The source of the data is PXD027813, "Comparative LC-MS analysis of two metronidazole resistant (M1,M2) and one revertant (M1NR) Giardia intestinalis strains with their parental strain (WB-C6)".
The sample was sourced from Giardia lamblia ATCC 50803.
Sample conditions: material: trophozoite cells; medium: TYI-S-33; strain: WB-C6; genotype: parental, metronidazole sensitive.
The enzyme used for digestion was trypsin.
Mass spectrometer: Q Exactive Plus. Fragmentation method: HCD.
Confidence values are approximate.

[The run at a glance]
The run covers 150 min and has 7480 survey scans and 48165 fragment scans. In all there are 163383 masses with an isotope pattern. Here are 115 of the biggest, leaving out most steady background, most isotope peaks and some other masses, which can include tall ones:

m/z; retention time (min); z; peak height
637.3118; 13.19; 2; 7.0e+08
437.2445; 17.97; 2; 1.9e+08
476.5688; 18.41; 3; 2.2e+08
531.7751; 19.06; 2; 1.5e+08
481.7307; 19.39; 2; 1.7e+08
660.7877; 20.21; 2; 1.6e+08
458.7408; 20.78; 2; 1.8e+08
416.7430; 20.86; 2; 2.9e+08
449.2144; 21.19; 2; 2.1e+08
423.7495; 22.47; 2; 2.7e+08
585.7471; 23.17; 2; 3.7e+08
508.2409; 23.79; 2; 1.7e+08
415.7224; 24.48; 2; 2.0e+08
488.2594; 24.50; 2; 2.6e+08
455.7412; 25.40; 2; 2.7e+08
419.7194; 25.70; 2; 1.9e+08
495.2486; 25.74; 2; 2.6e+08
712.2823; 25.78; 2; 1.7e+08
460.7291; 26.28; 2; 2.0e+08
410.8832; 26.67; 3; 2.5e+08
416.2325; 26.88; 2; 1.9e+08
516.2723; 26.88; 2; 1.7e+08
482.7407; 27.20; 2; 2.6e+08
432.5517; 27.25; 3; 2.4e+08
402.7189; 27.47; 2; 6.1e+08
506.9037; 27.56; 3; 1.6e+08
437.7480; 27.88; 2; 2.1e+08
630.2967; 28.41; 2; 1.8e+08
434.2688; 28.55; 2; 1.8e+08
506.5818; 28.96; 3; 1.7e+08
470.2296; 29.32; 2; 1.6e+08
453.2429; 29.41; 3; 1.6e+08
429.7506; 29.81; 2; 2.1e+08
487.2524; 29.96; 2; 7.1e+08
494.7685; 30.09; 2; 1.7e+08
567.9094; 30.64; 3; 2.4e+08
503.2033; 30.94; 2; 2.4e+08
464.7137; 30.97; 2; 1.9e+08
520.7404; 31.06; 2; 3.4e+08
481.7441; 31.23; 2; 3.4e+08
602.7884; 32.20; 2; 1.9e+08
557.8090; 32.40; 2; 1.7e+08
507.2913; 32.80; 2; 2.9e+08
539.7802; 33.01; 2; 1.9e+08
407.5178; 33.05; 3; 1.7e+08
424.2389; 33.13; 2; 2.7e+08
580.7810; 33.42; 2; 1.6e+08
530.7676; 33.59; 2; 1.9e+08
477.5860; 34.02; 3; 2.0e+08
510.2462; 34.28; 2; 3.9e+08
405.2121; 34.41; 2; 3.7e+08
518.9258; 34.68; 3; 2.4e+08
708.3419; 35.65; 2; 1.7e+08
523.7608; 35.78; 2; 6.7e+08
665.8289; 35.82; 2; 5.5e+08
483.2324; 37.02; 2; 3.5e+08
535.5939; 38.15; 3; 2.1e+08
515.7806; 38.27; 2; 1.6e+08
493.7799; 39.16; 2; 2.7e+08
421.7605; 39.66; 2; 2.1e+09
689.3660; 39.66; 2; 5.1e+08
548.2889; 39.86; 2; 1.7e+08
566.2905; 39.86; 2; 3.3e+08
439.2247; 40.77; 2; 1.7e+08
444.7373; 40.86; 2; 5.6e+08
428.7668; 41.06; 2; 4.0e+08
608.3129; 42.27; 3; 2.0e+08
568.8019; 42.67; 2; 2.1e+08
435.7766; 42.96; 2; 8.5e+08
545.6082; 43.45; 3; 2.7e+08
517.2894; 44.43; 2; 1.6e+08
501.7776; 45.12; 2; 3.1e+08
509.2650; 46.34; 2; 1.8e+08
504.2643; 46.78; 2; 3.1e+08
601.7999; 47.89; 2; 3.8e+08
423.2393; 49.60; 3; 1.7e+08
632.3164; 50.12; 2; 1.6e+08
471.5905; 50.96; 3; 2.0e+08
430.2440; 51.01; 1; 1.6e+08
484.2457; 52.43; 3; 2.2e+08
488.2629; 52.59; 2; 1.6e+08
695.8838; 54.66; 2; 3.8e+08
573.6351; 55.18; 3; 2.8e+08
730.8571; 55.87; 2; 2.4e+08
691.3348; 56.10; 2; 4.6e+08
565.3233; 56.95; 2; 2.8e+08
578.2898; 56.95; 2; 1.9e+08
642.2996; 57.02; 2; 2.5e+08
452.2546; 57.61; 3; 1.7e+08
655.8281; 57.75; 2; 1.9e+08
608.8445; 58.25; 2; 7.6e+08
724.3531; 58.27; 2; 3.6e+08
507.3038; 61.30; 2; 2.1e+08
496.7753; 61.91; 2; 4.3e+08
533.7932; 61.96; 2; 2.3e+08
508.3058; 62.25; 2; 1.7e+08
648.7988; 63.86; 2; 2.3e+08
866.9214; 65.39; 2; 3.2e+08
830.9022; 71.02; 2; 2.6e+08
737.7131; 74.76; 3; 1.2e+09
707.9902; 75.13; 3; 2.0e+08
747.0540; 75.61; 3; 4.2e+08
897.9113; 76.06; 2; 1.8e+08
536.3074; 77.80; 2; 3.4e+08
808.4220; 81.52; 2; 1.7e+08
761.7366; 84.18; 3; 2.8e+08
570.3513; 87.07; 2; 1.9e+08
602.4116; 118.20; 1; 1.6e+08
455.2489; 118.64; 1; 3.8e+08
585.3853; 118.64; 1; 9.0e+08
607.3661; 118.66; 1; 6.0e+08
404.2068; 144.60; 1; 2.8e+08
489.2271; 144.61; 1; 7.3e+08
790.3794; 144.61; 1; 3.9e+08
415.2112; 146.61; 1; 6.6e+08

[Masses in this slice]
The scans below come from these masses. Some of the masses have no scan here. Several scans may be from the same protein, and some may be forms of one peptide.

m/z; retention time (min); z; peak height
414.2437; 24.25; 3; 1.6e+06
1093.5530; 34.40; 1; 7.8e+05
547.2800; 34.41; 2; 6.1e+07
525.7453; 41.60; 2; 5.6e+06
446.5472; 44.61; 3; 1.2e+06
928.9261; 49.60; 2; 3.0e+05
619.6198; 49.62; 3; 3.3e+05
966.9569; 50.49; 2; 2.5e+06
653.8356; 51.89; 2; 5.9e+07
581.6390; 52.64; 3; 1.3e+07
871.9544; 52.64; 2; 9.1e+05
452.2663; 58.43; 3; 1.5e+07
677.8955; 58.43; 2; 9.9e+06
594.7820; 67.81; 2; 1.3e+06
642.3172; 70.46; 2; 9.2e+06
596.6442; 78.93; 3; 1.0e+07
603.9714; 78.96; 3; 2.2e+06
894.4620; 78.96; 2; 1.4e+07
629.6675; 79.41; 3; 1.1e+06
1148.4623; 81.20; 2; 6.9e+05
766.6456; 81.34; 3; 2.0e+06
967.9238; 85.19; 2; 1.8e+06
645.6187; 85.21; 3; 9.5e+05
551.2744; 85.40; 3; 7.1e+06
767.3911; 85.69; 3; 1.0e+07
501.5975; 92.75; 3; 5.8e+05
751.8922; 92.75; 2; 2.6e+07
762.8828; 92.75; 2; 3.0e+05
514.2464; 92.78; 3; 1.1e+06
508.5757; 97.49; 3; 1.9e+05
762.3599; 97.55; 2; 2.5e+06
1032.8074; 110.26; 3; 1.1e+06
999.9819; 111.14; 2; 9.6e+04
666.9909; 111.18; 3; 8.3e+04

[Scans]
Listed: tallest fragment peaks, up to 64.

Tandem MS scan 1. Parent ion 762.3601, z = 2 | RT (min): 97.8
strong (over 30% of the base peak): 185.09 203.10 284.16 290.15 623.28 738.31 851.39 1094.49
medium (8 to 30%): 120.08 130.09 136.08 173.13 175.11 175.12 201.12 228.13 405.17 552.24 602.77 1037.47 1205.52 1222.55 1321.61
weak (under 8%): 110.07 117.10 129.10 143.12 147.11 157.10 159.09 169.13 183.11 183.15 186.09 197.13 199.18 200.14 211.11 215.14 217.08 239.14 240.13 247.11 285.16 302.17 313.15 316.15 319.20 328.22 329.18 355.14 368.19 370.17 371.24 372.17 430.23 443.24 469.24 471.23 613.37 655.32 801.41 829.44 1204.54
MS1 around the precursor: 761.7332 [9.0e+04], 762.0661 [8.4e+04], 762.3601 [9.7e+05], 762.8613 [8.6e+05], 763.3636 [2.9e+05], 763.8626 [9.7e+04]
Rank 1: TTVQGWLDAFDDR, 0.99
Protein: pyruvate dehydrogenase (NADP(+)) (GL50803_00114609, E2RTZ1)
Fragment assignments:
* 120.08 = Imm-F
* 159.09 = Imm-W
* 173.13 = internal-TV-28
* 175.11 = a2
* 175.12 = y1
* 183.11 = internal-TV-18
* 185.09 = b2-18
* 186.09 = internal-QG
* 200.14 = internal-VQ-28
* 201.12 = internal-TV
* 203.10 = b2
* 228.13 = internal-VQ
* 284.16 = b3-18
* 290.15 = y2
* 302.17 = b3
* 329.18 = internal-TVQ
* 372.17 = internal-QGW
* 405.17 = y3
* 430.23 = b4
* 469.24 = b5-18
* 471.23 = internal-VQGW
* 552.24 = y4
* 602.77 = y10-18^2
* 623.28 = y5
* 655.32 = b6-18
* 738.31 = y6
* 851.39 = y7
* 1037.47 = y8
* 1094.49 = y9
* 1204.54 = y10-18
* 1205.52 = y10-17
* 1222.55 = y10
* 1321.61 = y11

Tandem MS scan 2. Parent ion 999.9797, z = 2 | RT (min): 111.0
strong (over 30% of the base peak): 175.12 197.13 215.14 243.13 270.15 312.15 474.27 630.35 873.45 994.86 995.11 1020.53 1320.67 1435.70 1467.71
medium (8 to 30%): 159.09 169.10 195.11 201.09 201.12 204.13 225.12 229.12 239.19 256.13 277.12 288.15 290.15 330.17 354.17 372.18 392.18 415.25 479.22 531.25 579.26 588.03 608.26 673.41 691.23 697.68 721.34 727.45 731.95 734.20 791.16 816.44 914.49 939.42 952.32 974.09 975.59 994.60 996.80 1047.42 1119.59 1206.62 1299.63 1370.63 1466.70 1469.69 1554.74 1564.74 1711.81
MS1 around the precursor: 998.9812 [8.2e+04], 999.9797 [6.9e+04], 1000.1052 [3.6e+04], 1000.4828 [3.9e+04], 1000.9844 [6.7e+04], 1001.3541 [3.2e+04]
Rank 1: SSLFEDNSVFGWGVALDR, 0.99
Protein: pyruvate dehydrogenase (NADP(+)) (GL50803_00114609, E2RTZ1)
Fragment assignments:
* 159.09 = Imm-W
* 175.12 = y1
* 270.15 = b3-18
* 288.15 = b3
* 290.15 = y2
* 474.27 = y4
* 630.35 = y6
* 816.44 = y7
* 873.45 = y8
* 1020.53 = y9
* 1119.59 = y10
* 1206.62 = y11
* 1320.67 = y12
* 1435.70 = y13
* 1564.74 = y14
* 1711.81 = y15

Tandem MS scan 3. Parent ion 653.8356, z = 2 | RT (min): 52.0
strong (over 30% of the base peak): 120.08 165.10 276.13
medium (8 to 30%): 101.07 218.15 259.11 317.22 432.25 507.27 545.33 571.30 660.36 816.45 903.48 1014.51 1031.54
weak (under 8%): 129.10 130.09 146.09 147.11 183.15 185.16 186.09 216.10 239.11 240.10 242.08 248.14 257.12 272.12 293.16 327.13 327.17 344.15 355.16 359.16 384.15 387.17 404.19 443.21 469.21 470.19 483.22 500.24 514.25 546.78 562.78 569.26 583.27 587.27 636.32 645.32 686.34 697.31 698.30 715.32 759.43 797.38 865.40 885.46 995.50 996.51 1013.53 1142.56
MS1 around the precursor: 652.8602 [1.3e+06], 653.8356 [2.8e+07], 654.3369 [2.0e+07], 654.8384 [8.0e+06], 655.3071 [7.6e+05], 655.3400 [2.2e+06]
Rank 1: FQQSGVDLDVAK, 0.99
Protein: pyruvate dehydrogenase (NADP(+)) (GL50803_00114609, E2RTZ1)
Fragment assignments:
* 101.07 = Imm-Q
* 120.08 = Imm-F
* 129.10 = y1-18
* 130.09 = y1-17
* 147.11 = y1
* 216.10 = internal-QS
* 218.15 = y2
* 248.14 = a2
* 257.12 = internal-QQ
* 259.11 = b2-17
* 272.12 = internal-GVD
* 276.13 = b2
* 317.22 = y3
* 344.15 = internal-DLD
* 359.16 = internal-SGVD
* 387.17 = b3-17
* 404.19 = b3
* 432.25 = y4
* 443.21 = internal-VDLD
* 507.27 = y10-18^2
* 545.33 = y5
* 571.30 = y11-18^2
* 645.32 = precursor-17^2
* 660.36 = y6
* 759.43 = y7
* 816.45 = y8
* 885.46 = y9-18
* 903.48 = y9
* 1013.53 = y10-18
* 1014.51 = y10-17
* 1031.54 = y10

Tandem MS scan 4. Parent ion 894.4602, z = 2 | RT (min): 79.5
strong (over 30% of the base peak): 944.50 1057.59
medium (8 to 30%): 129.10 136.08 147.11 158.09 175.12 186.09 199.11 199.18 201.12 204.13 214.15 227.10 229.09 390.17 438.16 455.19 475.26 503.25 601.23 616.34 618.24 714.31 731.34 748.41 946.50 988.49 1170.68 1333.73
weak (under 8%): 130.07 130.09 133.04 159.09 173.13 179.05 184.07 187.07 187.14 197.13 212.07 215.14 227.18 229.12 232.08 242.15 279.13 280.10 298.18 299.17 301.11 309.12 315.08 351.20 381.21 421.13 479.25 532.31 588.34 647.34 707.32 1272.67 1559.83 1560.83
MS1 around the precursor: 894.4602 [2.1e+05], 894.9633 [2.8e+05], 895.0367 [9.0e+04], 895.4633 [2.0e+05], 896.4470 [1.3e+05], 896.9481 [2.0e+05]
Rank 1: NNPEYIIPTVDNLASK, 0.99
Protein: pyruvate dehydrogenase (NADP(+)) (GL50803_00114609, E2RTZ1)
Fragment assignments:
* 129.10 = y1-18
* 130.09 = y1-17
* 136.08 = Imm-Y
* 147.11 = y1
* 173.13 = internal-TV-28
* 199.11 = internal-PT
* 199.18 = internal-II-28
* 201.12 = internal-TV
* 212.07 = b2-17
* 227.10 = internal-PE
* 227.18 = internal-II
* 229.09 = b2
* 298.18 = internal-PTV
* 299.17 = internal-NLA
* 309.12 = b3-17
* 390.17 = internal-PEY
* 438.16 = b4-17
* 455.19 = b4
* 503.25 = internal-PEYI
* 532.31 = y5
* 601.23 = b5-17
* 616.34 = internal-PEYII
* 647.34 = y6
* 714.31 = b6-17
* 731.34 = b6
* 944.50 = y9
* 1057.59 = y10
* 1170.68 = y11
* 1333.73 = y12
* 1559.83 = y14
* 1560.83 = y14 M+1

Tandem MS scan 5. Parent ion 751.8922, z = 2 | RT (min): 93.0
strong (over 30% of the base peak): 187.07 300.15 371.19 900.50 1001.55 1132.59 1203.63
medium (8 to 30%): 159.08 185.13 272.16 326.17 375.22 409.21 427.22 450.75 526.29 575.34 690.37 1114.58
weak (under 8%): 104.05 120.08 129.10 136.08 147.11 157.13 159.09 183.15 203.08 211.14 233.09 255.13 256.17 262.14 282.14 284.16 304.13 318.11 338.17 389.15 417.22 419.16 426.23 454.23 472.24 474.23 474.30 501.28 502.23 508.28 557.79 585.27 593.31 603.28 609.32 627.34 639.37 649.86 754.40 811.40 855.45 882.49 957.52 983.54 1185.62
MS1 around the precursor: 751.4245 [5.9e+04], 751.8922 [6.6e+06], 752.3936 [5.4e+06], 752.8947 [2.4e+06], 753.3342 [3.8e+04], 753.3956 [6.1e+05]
Rank 1: DALAMTPIDTVLDK, 0.99
Protein: pyruvate dehydrogenase (NADP(+)) (GL50803_00114609, E2RTZ1)
Fragment assignments:
* 104.05 = Imm-M
* 129.10 = y1-18
* 147.11 = y1
* 157.13 = internal-AL-28
* 159.08 = a2
* 183.15 = internal-PI-28
* 185.13 = internal-AL
* 187.07 = b2
* 203.08 = internal-AM
* 211.14 = internal-PI
* 233.09 = internal-MT
* 256.17 = internal-ALA
* 262.14 = y2
* 272.16 = a3
* 282.14 = b3-18
* 300.15 = b3
* 304.13 = internal-AMT
* 326.17 = internal-PID
* 371.19 = b4
* 375.22 = y3
* 417.22 = internal-LAMT
* 427.22 = internal-TPID
* 450.75 = y8^2
* 474.23 = a5
* 474.30 = y4
* 501.28 = y9^2
* 502.23 = b5
* 526.29 = internal-PIDTV
* 557.79 = y10-18^2
* 575.34 = y5
* 585.27 = b6-18
* 593.31 = y11-18^2
* 603.28 = b6
* 639.37 = internal-PIDTVL
* 649.86 = y12-18^2
* 690.37 = y6
* 882.49 = y8-18
* 900.50 = y8
* 983.54 = y9-18
* 1001.55 = y9
* 1114.58 = y10-18
* 1132.59 = y10
* 1185.62 = y11-18
* 1203.63 = y11

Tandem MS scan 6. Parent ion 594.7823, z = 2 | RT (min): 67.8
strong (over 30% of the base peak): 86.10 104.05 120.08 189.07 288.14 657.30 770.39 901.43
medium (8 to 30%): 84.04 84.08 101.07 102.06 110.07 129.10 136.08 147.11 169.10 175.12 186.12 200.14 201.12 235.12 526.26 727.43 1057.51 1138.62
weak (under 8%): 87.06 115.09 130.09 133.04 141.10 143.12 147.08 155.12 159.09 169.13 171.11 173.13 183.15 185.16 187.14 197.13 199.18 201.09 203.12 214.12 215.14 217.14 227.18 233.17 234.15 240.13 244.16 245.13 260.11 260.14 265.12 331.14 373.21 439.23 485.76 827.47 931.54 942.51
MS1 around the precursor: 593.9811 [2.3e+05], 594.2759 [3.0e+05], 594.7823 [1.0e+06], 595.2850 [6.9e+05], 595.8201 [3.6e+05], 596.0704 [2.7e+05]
Rank 1: MGVMLMSTYR, 0.99
Protein: pyruvate dehydrogenase (NADP(+)) (GL50803_00114609, E2RTZ1)
Fragment assignments:
* 86.10 = Imm-L/I
* 104.05 = Imm-M
* 136.08 = Imm-Y
* 175.12 = y1
* 189.07 = b2
* 217.14 = internal-ML-28
* 245.13 = internal-ML
* 260.14 = a3
* 265.12 = internal-TY
* 288.14 = b3
* 439.23 = y3
* 526.26 = y4
* 657.30 = y5
* 770.39 = y6
* 901.43 = y7
* 1057.51 = y9

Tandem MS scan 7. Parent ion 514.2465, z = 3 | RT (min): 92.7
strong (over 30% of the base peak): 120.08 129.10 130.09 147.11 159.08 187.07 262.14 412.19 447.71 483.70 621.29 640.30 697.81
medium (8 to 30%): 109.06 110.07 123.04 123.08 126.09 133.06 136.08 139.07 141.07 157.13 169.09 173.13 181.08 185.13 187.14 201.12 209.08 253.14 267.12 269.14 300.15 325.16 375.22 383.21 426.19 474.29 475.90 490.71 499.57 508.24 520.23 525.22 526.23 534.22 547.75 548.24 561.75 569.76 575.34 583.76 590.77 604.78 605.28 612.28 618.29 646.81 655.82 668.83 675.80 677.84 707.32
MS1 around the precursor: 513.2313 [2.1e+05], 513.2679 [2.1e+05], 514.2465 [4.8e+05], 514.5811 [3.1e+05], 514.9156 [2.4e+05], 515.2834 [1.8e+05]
Compared with scan 5, this peptide measures about 37.95 Da heavier. Shared peaks include that scan's b2, b3, y1, y2, y3, y4 and y5.
Rank 1: DALAMTPIDTVLDK with a calcium ion in place of two protons (+37.947 Da); the site is not settled, 0.90
Protein: pyruvate dehydrogenase (NADP(+)) (GL50803_00114609, E2RTZ1)
Fragment assignments:
* 129.10 = y1-18
* 130.09 = y1-17
* 147.11 = y1
* 159.08 = a2
* 187.07 = b2
* 262.14 = y2
* 300.15 = b3
* 375.22 = y3
* 474.29 = y4
* 475.90 = y13^3
* 508.24 = precursor-18^3
* 575.34 = y5
* 612.28 = y11-18^2
* 621.29 = y11^2
* 668.83 = y12-18^2
* 677.84 = y12^2

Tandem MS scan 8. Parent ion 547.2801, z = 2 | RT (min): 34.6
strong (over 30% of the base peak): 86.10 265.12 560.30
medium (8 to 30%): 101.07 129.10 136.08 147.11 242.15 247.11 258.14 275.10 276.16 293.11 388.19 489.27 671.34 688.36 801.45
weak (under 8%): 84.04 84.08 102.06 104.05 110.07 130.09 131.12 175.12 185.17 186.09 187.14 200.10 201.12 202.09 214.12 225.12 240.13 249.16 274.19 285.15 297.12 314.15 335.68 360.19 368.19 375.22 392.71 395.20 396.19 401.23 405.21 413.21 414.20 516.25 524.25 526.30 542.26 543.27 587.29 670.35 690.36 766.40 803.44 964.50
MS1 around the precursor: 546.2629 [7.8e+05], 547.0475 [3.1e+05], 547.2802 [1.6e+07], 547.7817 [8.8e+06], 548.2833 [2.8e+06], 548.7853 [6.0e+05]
Rank 1: EYLQANVEK, 0.99
Protein: pyruvate dehydrogenase (NADP(+)) (GL50803_00114609, E2RTZ1)
Fragment assignments:
* 84.04 = Imm-E-18
* 84.08 = Imm-K-17
* 86.10 = Imm-L/I
* 101.07 = Imm-Q
* 102.06 = a1
* 129.10 = y1-18
* 130.09 = y1-17
* 136.08 = Imm-Y
* 147.11 = y1
* 186.09 = internal-AN
* 200.10 = internal-QA
* 214.12 = internal-NV
* 242.15 = internal-LQ
* 258.14 = y2-18
* 265.12 = a2
* 275.10 = b2-18
* 276.16 = y2
* 285.15 = internal-ANV
* 293.11 = b2
* 314.15 = internal-QAN
* 335.68 = y6-18^2
* 375.22 = y3
* 388.19 = b3-18
* 392.71 = y7-17^2
* 401.23 = y7^2
* 405.21 = internal-YLQ
* 413.21 = internal-QANV
* 414.20 = internal-ANVE
* 489.27 = y4
* 516.25 = b4-18
* 543.27 = y5-17
* 560.30 = y5
* 587.29 = b5-18
* 670.35 = y6-18
* 671.34 = y6-17
* 688.36 = y6
* 801.45 = y7
* 964.50 = y8

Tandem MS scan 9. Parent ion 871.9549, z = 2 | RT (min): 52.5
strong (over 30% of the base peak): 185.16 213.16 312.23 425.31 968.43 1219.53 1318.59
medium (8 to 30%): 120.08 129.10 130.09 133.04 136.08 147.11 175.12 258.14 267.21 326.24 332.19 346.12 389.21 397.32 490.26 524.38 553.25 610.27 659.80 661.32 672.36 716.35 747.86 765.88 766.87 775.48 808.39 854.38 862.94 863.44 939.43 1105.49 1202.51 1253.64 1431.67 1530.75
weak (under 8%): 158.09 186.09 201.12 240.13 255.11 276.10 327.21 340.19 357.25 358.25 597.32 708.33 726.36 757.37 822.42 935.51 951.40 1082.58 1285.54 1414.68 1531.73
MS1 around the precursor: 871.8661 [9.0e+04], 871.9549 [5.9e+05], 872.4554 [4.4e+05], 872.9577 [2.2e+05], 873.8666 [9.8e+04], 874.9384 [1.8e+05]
Rank 1: VLVLVNHC(cam)FGNTGGQK, 0.99
Protein: pyruvate dehydrogenase (NADP(+)) (GL50803_00114609, E2RTZ1)
Fragment assignments:
* 120.08 = Imm-F
* 129.10 = y1-18
* 130.09 = y1-17
* 133.04 = Imm-C(cam)
* 147.11 = y1
* 158.09 = internal-GQ-28
* 185.16 = a2
* 186.09 = internal-GQ
* 213.16 = b2
* 258.14 = y2-17
* 312.23 = b3
* 326.24 = internal-LVL
* 327.21 = internal-LVN
* 332.19 = y3
* 389.21 = y4
* 397.32 = a4
* 425.31 = b4
* 490.26 = y5
* 524.38 = b5
* 553.25 = y10^2
* 610.27 = y11^2
* 659.80 = y12^2
* 661.32 = y7
* 716.35 = y13^2
* 726.36 = b14-17^2
* 757.37 = y14-17^2
* 765.88 = y14^2
* 775.48 = b7
* 808.39 = y8
* 822.42 = y15^2
* 862.94 = precursor-18^2
* 863.44 = precursor-17^2
* 935.51 = b8
* 951.40 = y9-17
* 968.43 = y9
* 1082.58 = b9
* 1105.49 = y10
* 1202.51 = y11-17
* 1219.53 = y11
* 1253.64 = b11
* 1318.59 = y12
* 1431.67 = y13
* 1530.75 = y14

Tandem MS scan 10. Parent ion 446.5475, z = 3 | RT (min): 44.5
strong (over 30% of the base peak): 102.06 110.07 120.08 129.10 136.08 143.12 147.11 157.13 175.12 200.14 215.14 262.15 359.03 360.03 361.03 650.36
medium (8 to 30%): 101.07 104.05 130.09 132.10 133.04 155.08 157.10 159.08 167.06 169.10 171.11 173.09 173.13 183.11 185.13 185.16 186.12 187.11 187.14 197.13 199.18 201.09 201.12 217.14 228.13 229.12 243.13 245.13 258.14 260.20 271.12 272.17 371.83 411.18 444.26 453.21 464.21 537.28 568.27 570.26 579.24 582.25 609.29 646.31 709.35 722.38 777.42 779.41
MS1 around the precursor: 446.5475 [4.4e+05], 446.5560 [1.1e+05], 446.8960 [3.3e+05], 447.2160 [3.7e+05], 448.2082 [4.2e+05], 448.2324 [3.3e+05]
Rank 1: MRPFNLDSDSR, 0.85
Protein: pyruvate dehydrogenase (NADP(+)) (GL50803_00114609, E2RTZ1)
Fragment assignments:
* 104.05 = Imm-M
* 120.08 = Imm-F
* 175.12 = y1
* 262.15 = y2
* 271.12 = b2-17
* 464.21 = y4
* 579.24 = y5
* 646.31 = b5

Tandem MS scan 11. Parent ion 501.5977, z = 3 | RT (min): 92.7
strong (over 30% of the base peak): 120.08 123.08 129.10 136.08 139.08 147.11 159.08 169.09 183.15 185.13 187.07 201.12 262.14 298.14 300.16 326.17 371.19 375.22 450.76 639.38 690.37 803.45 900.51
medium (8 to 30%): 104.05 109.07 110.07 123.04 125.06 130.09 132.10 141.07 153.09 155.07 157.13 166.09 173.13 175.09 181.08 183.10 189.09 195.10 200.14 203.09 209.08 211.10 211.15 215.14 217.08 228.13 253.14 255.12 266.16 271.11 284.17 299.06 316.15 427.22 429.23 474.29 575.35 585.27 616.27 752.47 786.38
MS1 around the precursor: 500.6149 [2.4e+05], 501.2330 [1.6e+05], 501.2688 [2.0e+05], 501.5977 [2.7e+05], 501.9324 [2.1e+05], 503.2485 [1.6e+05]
The same neutral mass as scan 5, in a different charge state and at about the same time. Recurring here: that scan's b4, y1, y2, y3, y4, y6, y8 and y8^2.
Rank 1: DALAMTPIDTVLDK, 0.99
Protein: pyruvate dehydrogenase (NADP(+)) (GL50803_00114609, E2RTZ1)
Fragment assignments:
* 104.05 = Imm-M
* 129.10 = y1-18
* 130.09 = y1-17
* 147.11 = y1
* 159.08 = a2
* 187.07 = b2
* 262.14 = y2
* 298.14 = internal-DTV-18
* 300.16 = b3
* 316.15 = internal-DTV
* 326.17 = internal-PID
* 371.19 = b4
* 375.22 = y3
* 427.22 = internal-TPID
* 429.23 = internal-IDTV
* 450.76 = y8^2
* 474.29 = y4
* 585.27 = b6-18
* 690.37 = y6
* 803.45 = y7
* 900.51 = y8

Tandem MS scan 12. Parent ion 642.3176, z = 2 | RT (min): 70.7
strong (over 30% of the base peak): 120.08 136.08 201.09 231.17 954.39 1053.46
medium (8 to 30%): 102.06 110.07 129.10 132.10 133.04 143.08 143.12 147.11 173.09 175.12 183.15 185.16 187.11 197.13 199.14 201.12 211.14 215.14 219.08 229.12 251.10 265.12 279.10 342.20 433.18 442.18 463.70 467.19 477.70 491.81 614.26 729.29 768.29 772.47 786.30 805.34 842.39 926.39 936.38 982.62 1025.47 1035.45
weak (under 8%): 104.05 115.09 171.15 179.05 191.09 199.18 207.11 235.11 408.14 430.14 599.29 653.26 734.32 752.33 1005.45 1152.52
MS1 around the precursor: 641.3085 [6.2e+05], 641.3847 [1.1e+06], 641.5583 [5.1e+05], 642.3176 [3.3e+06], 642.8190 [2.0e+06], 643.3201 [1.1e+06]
Rank 1: EAEHFDGPAVVL, 0.99
Protein: pyruvate dehydrogenase (NADP(+)) (GL50803_00114609, E2RTZ1)
Fragment assignments:
* 102.06 = a1
* 110.07 = Imm-H
* 120.08 = Imm-F
* 132.10 = y1
* 171.15 = internal-VV-28
* 173.09 = a2
* 199.14 = internal-VV
* 201.09 = b2
* 231.17 = y2
* 433.18 = b8-18^2
* 442.18 = b8^2
* 467.19 = b4
* 477.70 = b9^2
* 614.26 = b5
* 768.29 = b7-18
* 786.30 = b7
* 926.39 = a9
* 936.38 = b9-18
* 954.39 = b9
* 1025.47 = a10
* 1035.45 = b10-18
* 1053.46 = b10
* 1152.52 = b11

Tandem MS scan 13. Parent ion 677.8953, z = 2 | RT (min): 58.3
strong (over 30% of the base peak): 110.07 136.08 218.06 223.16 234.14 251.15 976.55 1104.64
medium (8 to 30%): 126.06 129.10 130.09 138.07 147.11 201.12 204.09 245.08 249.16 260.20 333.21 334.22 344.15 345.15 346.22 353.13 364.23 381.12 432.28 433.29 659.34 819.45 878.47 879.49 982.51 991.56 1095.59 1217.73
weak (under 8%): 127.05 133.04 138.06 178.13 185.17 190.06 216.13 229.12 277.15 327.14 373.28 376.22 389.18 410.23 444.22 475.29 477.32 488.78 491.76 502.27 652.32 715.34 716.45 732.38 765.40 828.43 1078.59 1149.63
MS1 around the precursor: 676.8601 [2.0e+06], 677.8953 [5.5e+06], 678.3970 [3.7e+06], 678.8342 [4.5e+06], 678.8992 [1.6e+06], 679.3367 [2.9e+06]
Rank 1: HILLNNNYLIK, 0.99
Protein: pyruvate dehydrogenase (NADP(+)) (GL50803_00114609, E2RTZ1)
Fragment assignments:
* 110.07 = Imm-H
* 129.10 = y1-18
* 130.09 = y1-17
* 136.08 = Imm-Y
* 147.11 = y1
* 223.16 = a2
* 249.16 = internal-YL-28
* 251.15 = b2
* 260.20 = y2
* 277.15 = internal-YL
* 346.22 = b3-18
* 364.23 = b3
* 373.28 = y3
* 410.23 = b7^2
* 491.76 = b8^2
* 819.45 = b7
* 878.47 = y7
* 982.51 = b8
* 991.56 = y8
* 1095.59 = b9
* 1104.64 = y9
* 1217.73 = y10
Further peaks fit a co-eluting peptide: C(cam)GYPYQLVGTAK/2 at m/z 678.83, with b2 218.06, y4 376.22, b3 381.12, y5 475.29, y8 879.49, y9 976.55

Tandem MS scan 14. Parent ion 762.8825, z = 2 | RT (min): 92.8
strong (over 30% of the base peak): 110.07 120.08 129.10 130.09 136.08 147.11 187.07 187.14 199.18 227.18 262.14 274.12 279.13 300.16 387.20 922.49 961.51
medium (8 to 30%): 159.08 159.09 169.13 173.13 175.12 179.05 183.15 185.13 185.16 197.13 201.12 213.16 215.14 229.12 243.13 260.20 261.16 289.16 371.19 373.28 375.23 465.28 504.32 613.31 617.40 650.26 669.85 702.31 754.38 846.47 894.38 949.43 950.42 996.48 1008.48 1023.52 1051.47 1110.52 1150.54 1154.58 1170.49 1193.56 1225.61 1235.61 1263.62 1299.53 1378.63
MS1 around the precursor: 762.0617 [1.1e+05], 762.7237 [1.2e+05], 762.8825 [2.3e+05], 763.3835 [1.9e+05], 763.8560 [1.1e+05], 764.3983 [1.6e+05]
Against scan 11, this peptide measures about 21.98 Da heavier. Recurring here: scan 11's b2, b3, b4, y1, y2 and y3. Shifted by that mass: that scan's y8 to 922.49.
Rank 1: DALAMTPIDTVLDK and a sodium ion in place of a proton (+21.982 Da), position not fixed by the fragments, 0.90
Protein: pyruvate dehydrogenase (NADP(+)) (GL50803_00114609, E2RTZ1)
Fragment assignments:
* 129.10 = y1-18
* 130.09 = y1-17
* 147.11 = y1
* 159.08 = a2
* 187.07 = b2
* 262.14 = y2
* 300.16 = b3
* 371.19 = b4
* 375.23 = y3
* 387.20 = internal-ALAM
* 613.31 = y11^2
* 669.85 = y12^2
* 754.38 = precursor-17^2
* 922.49 = y8
* 950.42 = b9
* 1023.52 = y9
* 1051.47 = b10
* 1150.54 = b11
* 1154.58 = y10
* 1225.61 = y11
* 1263.62 = b12
* 1378.63 = b13

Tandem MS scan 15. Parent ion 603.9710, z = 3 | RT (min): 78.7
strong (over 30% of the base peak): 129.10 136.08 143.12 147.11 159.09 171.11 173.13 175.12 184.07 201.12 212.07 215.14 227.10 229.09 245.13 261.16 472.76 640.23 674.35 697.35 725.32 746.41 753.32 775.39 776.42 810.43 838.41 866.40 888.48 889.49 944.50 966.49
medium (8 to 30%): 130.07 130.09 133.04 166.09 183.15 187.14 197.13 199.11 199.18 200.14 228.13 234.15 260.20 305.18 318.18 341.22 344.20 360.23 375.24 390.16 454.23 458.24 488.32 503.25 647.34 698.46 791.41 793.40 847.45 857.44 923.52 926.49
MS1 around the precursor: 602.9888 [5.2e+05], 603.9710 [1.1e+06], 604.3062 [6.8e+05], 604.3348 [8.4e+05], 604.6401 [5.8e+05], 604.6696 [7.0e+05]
Against scan 4, the neutral mass is about 21.99 Da heavier. Shared peaks include that scan's b2, y1, y6 and y9. Shifted by that mass: scan 4's b6 to 753.32.
Rank 1: NNPEYIIPTVDNLASK + a sodium ion in place of a proton (+21.982 Da) (site open), 0.90
Protein: pyruvate dehydrogenase (NADP(+)) (GL50803_00114609, E2RTZ1)
Fragment assignments:
* 129.10 = y1-18
* 130.09 = y1-17
* 136.08 = Imm-Y
* 147.11 = y1
* 201.12 = y4-17^2
* 212.07 = b2-17
* 229.09 = b2
* 234.15 = y2
* 305.18 = y3
* 472.76 = y9^2
* 640.23 = b5
* 647.34 = y6
* 725.32 = a6
* 746.41 = y7
* 753.32 = b6
* 791.41 = y14^2
* 838.41 = a7
* 847.45 = y8
* 866.40 = b7
* 926.49 = y9-18
* 944.50 = y9

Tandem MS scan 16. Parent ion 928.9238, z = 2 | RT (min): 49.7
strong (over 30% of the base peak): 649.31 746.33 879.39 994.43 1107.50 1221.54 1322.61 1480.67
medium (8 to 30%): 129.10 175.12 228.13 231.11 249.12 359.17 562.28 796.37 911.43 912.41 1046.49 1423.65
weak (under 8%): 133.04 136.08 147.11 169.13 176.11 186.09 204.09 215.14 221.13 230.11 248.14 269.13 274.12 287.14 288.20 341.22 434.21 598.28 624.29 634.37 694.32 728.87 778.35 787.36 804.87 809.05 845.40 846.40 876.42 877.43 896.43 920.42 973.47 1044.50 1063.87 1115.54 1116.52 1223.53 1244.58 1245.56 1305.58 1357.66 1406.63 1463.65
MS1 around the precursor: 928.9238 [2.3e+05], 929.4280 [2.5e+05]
Rank 1: FTQGTTNIDTESC(cam)NLR, 0.99
Protein: pyruvate dehydrogenase (NADP(+)) (GL50803_00114609, E2RTZ1)
Fragment assignments:
* 133.04 = Imm-C(cam)
* 175.12 = y1
* 186.09 = internal-QG
* 221.13 = a2
* 228.13 = internal-NI
* 230.11 = internal-TQ
* 231.11 = b2-18
* 249.12 = b2
* 269.13 = internal-TQG-18
* 287.14 = internal-TQG
* 288.20 = y2
* 359.17 = b3-18
* 434.21 = b4
* 562.28 = y4
* 649.31 = y5
* 778.35 = y6
* 796.37 = y14-17^2
* 804.87 = y14^2
* 845.40 = b8-18
* 846.40 = b8-17
* 879.39 = y7
* 920.42 = precursor-17^2
* 994.43 = y8
* 1107.50 = y9
* 1221.54 = y10
* 1305.58 = y11-17
* 1322.61 = y11
* 1406.63 = y12-17
* 1423.65 = y12
* 1463.65 = y13-17
* 1480.67 = y13

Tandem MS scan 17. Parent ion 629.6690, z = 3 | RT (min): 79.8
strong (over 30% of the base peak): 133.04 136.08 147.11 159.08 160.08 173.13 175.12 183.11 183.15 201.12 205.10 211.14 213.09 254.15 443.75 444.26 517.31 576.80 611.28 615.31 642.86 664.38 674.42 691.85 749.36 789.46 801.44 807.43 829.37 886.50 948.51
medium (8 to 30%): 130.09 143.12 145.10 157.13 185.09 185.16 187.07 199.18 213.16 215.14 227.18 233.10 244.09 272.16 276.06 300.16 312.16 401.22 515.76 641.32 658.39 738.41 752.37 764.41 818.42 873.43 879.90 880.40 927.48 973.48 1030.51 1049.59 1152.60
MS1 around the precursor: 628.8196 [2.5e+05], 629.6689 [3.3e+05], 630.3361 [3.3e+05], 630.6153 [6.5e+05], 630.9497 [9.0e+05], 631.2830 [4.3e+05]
Relative to scan 11, this peptide measures about 384.21 Da heavier. The peaks in common include that scan's b2, b3 and y1. Moved by the same mass, divided by the ion's charge: that scan's y8^2 to 642.86 (y11^2 here).
Rank 1: DALAMTPIDTVLDKQQK, 0.90
Protein: pyruvate dehydrogenase (NADP(+)) (GL50803_00114609, E2RTZ1)
Fragment assignments:
* 130.09 = y1-17
* 147.11 = y1
* 159.08 = a2
* 187.07 = b2
* 272.16 = a3
* 300.16 = b3
* 642.86 = y11^2

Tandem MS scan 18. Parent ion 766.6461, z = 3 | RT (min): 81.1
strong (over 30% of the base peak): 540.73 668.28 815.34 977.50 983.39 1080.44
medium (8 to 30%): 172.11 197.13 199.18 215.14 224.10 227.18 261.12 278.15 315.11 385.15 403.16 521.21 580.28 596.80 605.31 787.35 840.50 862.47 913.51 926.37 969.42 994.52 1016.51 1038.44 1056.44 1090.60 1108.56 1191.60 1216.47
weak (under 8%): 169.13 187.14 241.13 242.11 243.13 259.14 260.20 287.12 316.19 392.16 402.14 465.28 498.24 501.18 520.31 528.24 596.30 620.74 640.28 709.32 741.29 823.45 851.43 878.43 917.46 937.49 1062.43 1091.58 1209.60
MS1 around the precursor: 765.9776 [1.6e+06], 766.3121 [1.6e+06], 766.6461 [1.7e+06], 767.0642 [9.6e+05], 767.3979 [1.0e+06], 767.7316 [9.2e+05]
Rank 1: FPYMEFPGSC(cam)PGC(cam)GESNTMK with an M+2 precursor, 0.98
Protein: pyruvate dehydrogenase (NADP(+)) (GL50803_00114609, E2RTZ1)
Fragment assignments:
* 224.10 = internal-PGS-18
* 242.11 = internal-PGS
* 261.12 = y2-17
* 278.15 = y2
* 315.11 = internal-C(cam)PG
* 392.16 = internal-PYM
* 402.14 = internal-PGSC(cam)
* 501.18 = internal-PGC(cam)GE
* 521.21 = internal-PYME
* 540.73 = y10^2
* 580.28 = y5
* 620.74 = y11^2
* 640.28 = a5
* 668.28 = b5
* 709.32 = y6
* 741.29 = y14^2
* 787.35 = a6
* 815.34 = b6
* 926.37 = y8
* 969.42 = b8
* 983.39 = y9
* 1038.44 = b9-18
* 1056.44 = b9
* 1062.43 = y10-18
* 1080.44 = y10
* 1216.47 = b10

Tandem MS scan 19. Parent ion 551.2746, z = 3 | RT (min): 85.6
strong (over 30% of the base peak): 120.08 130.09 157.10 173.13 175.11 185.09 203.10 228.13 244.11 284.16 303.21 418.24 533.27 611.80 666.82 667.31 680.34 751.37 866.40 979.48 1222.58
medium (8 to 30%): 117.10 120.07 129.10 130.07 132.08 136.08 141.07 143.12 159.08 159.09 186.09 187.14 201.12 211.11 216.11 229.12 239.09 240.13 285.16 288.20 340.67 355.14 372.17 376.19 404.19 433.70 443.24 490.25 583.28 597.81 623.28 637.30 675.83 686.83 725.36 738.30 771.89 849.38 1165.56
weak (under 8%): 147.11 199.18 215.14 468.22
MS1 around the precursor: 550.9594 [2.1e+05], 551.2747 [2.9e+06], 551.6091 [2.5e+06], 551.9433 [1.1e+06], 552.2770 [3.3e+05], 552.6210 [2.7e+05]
Compared with scan 1, this peptide measures about 128.10 Da heavier. Recurring here: scan 1's b2. Shifted by that mass: that scan's y1 to 303.21 (y2 here), y2 to 418.24 (y3 here), y3 to 533.27 (y4 here), y4 to 680.34 (y5 here), y5 to 751.37 (y6 here).
Rank 1: TTVQGWLDAFDDRK, 0.99
Protein: pyruvate dehydrogenase (NADP(+)) (GL50803_00114609, E2RTZ1)
Fragment assignments:
* 120.08 = Imm-F
* 129.10 = y1-18
* 130.09 = y1-17
* 147.11 = y1
* 159.09 = Imm-W
* 173.13 = internal-TV-28
* 175.11 = a2
* 185.09 = b2-18
* 186.09 = internal-QG
* 201.12 = internal-TV
* 203.10 = b2
* 216.11 = internal-GW-28
* 228.13 = internal-VQ
* 229.12 = internal-LD
* 244.11 = internal-GW
* 284.16 = b3-18
* 285.16 = internal-VQG
* 303.21 = y2
* 340.67 = y5^2
* 372.17 = internal-QGW
* 376.19 = y6^2
* 418.24 = y3
* 433.70 = y7^2
* 490.25 = y8^2
* 533.27 = y4
* 583.28 = y9^2
* 611.80 = y10^2
* 666.82 = y11-18^2
* 667.31 = y11-17^2
* 675.83 = y11^2
* 680.34 = y5
* 725.36 = y12^2
* 751.37 = y6
* 849.38 = y7-17
* 866.40 = y7
* 979.48 = y8
* 1165.56 = y9
* 1222.58 = y10

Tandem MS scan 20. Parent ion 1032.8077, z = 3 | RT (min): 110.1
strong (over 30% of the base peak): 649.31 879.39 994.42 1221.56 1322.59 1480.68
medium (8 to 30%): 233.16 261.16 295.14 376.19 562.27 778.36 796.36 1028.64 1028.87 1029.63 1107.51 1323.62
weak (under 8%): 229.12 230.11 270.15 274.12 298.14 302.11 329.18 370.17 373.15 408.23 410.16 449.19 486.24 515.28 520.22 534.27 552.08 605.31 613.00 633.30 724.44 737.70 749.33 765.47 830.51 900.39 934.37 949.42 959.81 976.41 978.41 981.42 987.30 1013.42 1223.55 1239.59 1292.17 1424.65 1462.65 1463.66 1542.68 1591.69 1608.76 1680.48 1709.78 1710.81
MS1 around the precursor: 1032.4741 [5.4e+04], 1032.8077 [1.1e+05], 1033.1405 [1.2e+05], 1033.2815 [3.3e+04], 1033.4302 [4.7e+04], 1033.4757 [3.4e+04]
Rank 1: LFDWAYDSLQFTQGTTNIDTESC(cam)NLR with an M+1 precursor, 0.99
Protein: pyruvate dehydrogenase (NADP(+)) (GL50803_00114609, E2RTZ1)
Fragment assignments:
* 229.12 = internal-ID
* 230.11 = internal-TQ
* 233.16 = a2
* 261.16 = b2
* 274.12 = internal-DW-28
* 302.11 = internal-DW
* 329.18 = internal-SLQ
* 373.15 = internal-DWA
* 376.19 = b3
* 449.19 = internal-FDW
* 520.22 = internal-FDWA
* 534.27 = a4
* 562.27 = b4
* 605.31 = a5
* 633.30 = b5
* 649.31 = y5
* 778.36 = y6
* 796.36 = b6
* 879.39 = y7
* 976.41 = y8-18
* 994.42 = y8
* 1107.51 = y9
* 1221.56 = y10
* 1223.55 = y21-17^2
* 1239.59 = b10
* 1322.59 = y11
* 1462.65 = y13-18
* 1463.66 = y13-17
* 1480.68 = y13
* 1591.69 = y14-17
* 1608.76 = y14
* 1709.78 = y15

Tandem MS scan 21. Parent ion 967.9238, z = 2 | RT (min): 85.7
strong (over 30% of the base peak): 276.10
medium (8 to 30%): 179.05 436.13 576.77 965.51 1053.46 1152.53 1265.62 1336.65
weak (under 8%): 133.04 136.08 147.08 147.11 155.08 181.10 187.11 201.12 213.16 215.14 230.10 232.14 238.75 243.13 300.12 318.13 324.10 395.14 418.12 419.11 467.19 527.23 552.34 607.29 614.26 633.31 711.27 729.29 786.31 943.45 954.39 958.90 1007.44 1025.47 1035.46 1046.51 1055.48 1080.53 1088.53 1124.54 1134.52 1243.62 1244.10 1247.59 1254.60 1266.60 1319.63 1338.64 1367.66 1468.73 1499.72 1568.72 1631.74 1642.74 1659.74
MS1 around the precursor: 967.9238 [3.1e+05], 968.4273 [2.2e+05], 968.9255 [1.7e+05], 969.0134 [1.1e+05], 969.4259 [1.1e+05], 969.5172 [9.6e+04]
Compared with scan 12, this peptide measures about 651.21 Da heavier. The peaks in common include that scan's b4, b5, b7, b9, b10 and b11.
Rank 1: EAEHFDGPAVVLAYC(cam)PC(cam), 0.99
Protein: pyruvate dehydrogenase (NADP(+)) (GL50803_00114609, E2RTZ1)
Fragment assignments:
* 133.04 = Imm-C(cam)
* 136.08 = Imm-Y
* 155.08 = internal-GP
* 179.05 = y1
* 213.16 = internal-VL
* 276.10 = y2
* 324.10 = internal-YC(cam)
* 395.14 = internal-AYC(cam)
* 418.12 = y3-18
* 436.13 = y3
* 467.19 = b4
* 527.23 = b10^2
* 576.77 = b11^2
* 614.26 = b5
* 633.31 = b12^2
* 711.27 = b6-18
* 729.29 = b6
* 786.31 = b7
* 954.39 = b9
* 1025.47 = a10
* 1035.46 = b10-18
* 1053.46 = b10
* 1124.54 = a11
* 1134.52 = b11-18
* 1152.53 = b11
* 1247.59 = b12-18
* 1265.62 = b12
* 1336.65 = b13
* 1499.72 = b14
* 1631.74 = a15
* 1659.74 = b15

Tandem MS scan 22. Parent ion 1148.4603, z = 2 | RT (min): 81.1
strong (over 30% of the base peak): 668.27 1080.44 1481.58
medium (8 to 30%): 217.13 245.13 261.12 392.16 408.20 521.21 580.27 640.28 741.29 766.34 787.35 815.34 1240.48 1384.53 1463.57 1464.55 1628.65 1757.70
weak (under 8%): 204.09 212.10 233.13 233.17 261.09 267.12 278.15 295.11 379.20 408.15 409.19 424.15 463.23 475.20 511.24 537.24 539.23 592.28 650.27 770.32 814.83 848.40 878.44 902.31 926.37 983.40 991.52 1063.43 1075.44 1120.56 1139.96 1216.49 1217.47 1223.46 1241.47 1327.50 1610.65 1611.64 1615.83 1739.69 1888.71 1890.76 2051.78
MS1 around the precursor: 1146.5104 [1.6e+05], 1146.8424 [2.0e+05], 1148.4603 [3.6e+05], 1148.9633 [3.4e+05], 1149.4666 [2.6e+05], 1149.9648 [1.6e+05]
Rank 1: FPYMEFPGSC(cam)PGC(cam)GESNTMK, 0.99
Protein: pyruvate dehydrogenase (NADP(+)) (GL50803_00114609, E2RTZ1)
Fragment assignments:
* 217.13 = a2
* 245.13 = b2
* 261.09 = internal-ME
* 261.12 = y2-17
* 267.12 = internal-YM-28
* 278.15 = y2
* 295.11 = internal-YM
* 379.20 = y3
* 392.16 = internal-PYM
* 424.15 = internal-YME
* 521.21 = internal-PYME
* 539.23 = b4
* 580.27 = y5
* 640.28 = a5
* 650.27 = b5-18
* 668.27 = b5
* 741.29 = y14^2
* 766.34 = y7
* 787.35 = a6
* 814.83 = y15^2
* 815.34 = b6
* 926.37 = y8
* 1080.44 = y10
* 1139.96 = precursor-17^2
* 1216.49 = b10
* 1223.46 = y11-17
* 1240.48 = y11
* 1327.50 = y12
* 1384.53 = y13
* 1463.57 = y14-18
* 1464.55 = y14-17
* 1481.58 = y14
* 1610.65 = y15-18
* 1611.64 = y15-17
* 1628.65 = y15
* 1739.69 = y16-18
* 1757.70 = y16
* 1888.71 = y17
* 2051.78 = y18

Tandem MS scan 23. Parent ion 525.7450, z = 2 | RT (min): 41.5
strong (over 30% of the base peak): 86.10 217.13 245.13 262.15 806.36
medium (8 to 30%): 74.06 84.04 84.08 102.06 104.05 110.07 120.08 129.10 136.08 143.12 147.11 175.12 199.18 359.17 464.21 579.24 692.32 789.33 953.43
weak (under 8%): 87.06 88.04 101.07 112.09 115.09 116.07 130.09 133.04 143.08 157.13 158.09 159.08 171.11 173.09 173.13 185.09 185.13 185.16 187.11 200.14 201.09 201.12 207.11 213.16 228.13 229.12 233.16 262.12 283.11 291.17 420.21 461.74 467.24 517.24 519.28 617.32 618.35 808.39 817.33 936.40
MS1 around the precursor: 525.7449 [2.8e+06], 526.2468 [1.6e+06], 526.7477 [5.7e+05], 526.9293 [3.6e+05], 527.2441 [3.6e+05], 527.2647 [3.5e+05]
Relative to scan 10, this peptide measures about 287.15 Da lighter. Shared peaks include that scan's y1, y2, y4 and y5. Moved by the same mass: scan 10's b5 to 359.17 (b3 here).
Rank 1: PFNLDSDSR, 0.99
Protein: pyruvate dehydrogenase (NADP(+)) (GL50803_00114609, E2RTZ1)
Fragment assignments:
* 86.10 = Imm-L/I
* 87.06 = Imm-N
* 88.04 = Imm-D
* 112.09 = Imm-R-17
* 120.08 = Imm-F
* 158.09 = y1-17
* 175.12 = y1
* 200.14 = internal-NL-28
* 201.12 = internal-LD-28
* 217.13 = a2
* 228.13 = internal-NL
* 229.12 = internal-LD
* 245.13 = b2
* 262.12 = internal-FN
* 262.15 = y2
* 359.17 = b3
* 464.21 = y4
* 579.24 = y5
* 692.32 = y6
* 789.33 = b7
* 806.36 = y7
* 936.40 = y8-17
* 953.43 = y8

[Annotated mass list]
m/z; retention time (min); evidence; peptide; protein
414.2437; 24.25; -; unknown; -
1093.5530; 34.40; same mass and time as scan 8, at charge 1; EYLQANVEK; pyruvate dehydrogenase (NADP(+)) (E2RTZ1)
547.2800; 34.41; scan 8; EYLQANVEK; pyruvate dehydrogenase (NADP(+)) (E2RTZ1)
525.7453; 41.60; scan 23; PFNLDSDSR; pyruvate dehydrogenase (NADP(+)) (E2RTZ1)
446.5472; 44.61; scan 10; MRPFNLDSDSR; pyruvate dehydrogenase (NADP(+)) (E2RTZ1)
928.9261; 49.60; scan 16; FTQGTTNIDTESC(cam)NLR; pyruvate dehydrogenase (NADP(+)) (E2RTZ1)
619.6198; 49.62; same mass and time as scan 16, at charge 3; FTQGTTNIDTESC(cam)NLR; pyruvate dehydrogenase (NADP(+)) (E2RTZ1)
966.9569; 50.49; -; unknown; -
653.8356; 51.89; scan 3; FQQSGVDLDVAK; pyruvate dehydrogenase (NADP(+)) (E2RTZ1)
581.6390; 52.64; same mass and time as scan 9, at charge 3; VLVLVNHC(cam)FGNTGGQK; pyruvate dehydrogenase (NADP(+)) (E2RTZ1)
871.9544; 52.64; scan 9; VLVLVNHC(cam)FGNTGGQK; pyruvate dehydrogenase (NADP(+)) (E2RTZ1)
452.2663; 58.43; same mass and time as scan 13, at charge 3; HILLNNNYLIK; pyruvate dehydrogenase (NADP(+)) (E2RTZ1)
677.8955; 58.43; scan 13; HILLNNNYLIK; pyruvate dehydrogenase (NADP(+)) (E2RTZ1)
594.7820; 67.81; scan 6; MGVMLMSTYR; pyruvate dehydrogenase (NADP(+)) (E2RTZ1)
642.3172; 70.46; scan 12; EAEHFDGPAVVL; pyruvate dehydrogenase (NADP(+)) (E2RTZ1)
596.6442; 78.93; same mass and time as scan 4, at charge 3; NNPEYIIPTVDNLASK; pyruvate dehydrogenase (NADP(+)) (E2RTZ1)
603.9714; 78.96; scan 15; NNPEYIIPTVDNLASK with a sodium ion in place of a proton (+21.982 Da); the site is not settled; pyruvate dehydrogenase (NADP(+)) (E2RTZ1)
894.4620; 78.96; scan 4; NNPEYIIPTVDNLASK; pyruvate dehydrogenase (NADP(+)) (E2RTZ1)
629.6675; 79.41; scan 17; DALAMTPIDTVLDKQQK; pyruvate dehydrogenase (NADP(+)) (E2RTZ1)
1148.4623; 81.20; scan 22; FPYMEFPGSC(cam)PGC(cam)GESNTMK; pyruvate dehydrogenase (NADP(+)) (E2RTZ1)
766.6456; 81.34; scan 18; FPYMEFPGSC(cam)PGC(cam)GESNTMK with an M+2 precursor; pyruvate dehydrogenase (NADP(+)) (E2RTZ1)
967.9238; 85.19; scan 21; EAEHFDGPAVVLAYC(cam)PC(cam); pyruvate dehydrogenase (NADP(+)) (E2RTZ1)
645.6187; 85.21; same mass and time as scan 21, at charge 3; EAEHFDGPAVVLAYC(cam)PC(cam); pyruvate dehydrogenase (NADP(+)) (E2RTZ1)
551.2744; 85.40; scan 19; TTVQGWLDAFDDRK; pyruvate dehydrogenase (NADP(+)) (E2RTZ1)
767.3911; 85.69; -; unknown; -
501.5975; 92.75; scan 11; DALAMTPIDTVLDK; pyruvate dehydrogenase (NADP(+)) (E2RTZ1)
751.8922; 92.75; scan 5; DALAMTPIDTVLDK; pyruvate dehydrogenase (NADP(+)) (E2RTZ1)
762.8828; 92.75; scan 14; DALAMTPIDTVLDK plus a sodium ion in place of a proton (+21.982 Da), site not determined; pyruvate dehydrogenase (NADP(+)) (E2RTZ1)
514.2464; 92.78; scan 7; DALAMTPIDTVLDK, carrying a calcium ion in place of two protons (+37.947 Da) at an undetermined site; pyruvate dehydrogenase (NADP(+)) (E2RTZ1)
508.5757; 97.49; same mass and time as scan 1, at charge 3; TTVQGWLDAFDDR; pyruvate dehydrogenase (NADP(+)) (E2RTZ1)
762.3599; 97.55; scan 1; TTVQGWLDAFDDR; pyruvate dehydrogenase (NADP(+)) (E2RTZ1)
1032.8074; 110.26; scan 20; LFDWAYDSLQFTQGTTNIDTESC(cam)NLR with an M+1 precursor; pyruvate dehydrogenase (NADP(+)) (E2RTZ1)
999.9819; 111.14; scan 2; SSLFEDNSVFGWGVALDR; pyruvate dehydrogenase (NADP(+)) (E2RTZ1)
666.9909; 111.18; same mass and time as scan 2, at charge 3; SSLFEDNSVFGWGVALDR; pyruvate dehydrogenase (NADP(+)) (E2RTZ1)

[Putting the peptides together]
- Scans 1, 2, 3, 4, 5, 6, 7, 8, 9, 10, 11, 12, 13, 14, 15, 16, 17, 18, 19, 20, 21, 22 and 23: 18 peptides of pyruvate dehydrogenase (NADP(+)) (GL50803_00114609, E2RTZ1). These scans cover residues 800-842, 848-867, 895-905, 911-928, 937-945, 953-966, 991-1029, 1061-1076, 1100-1109 and 1131-1147 of its 1253 residues.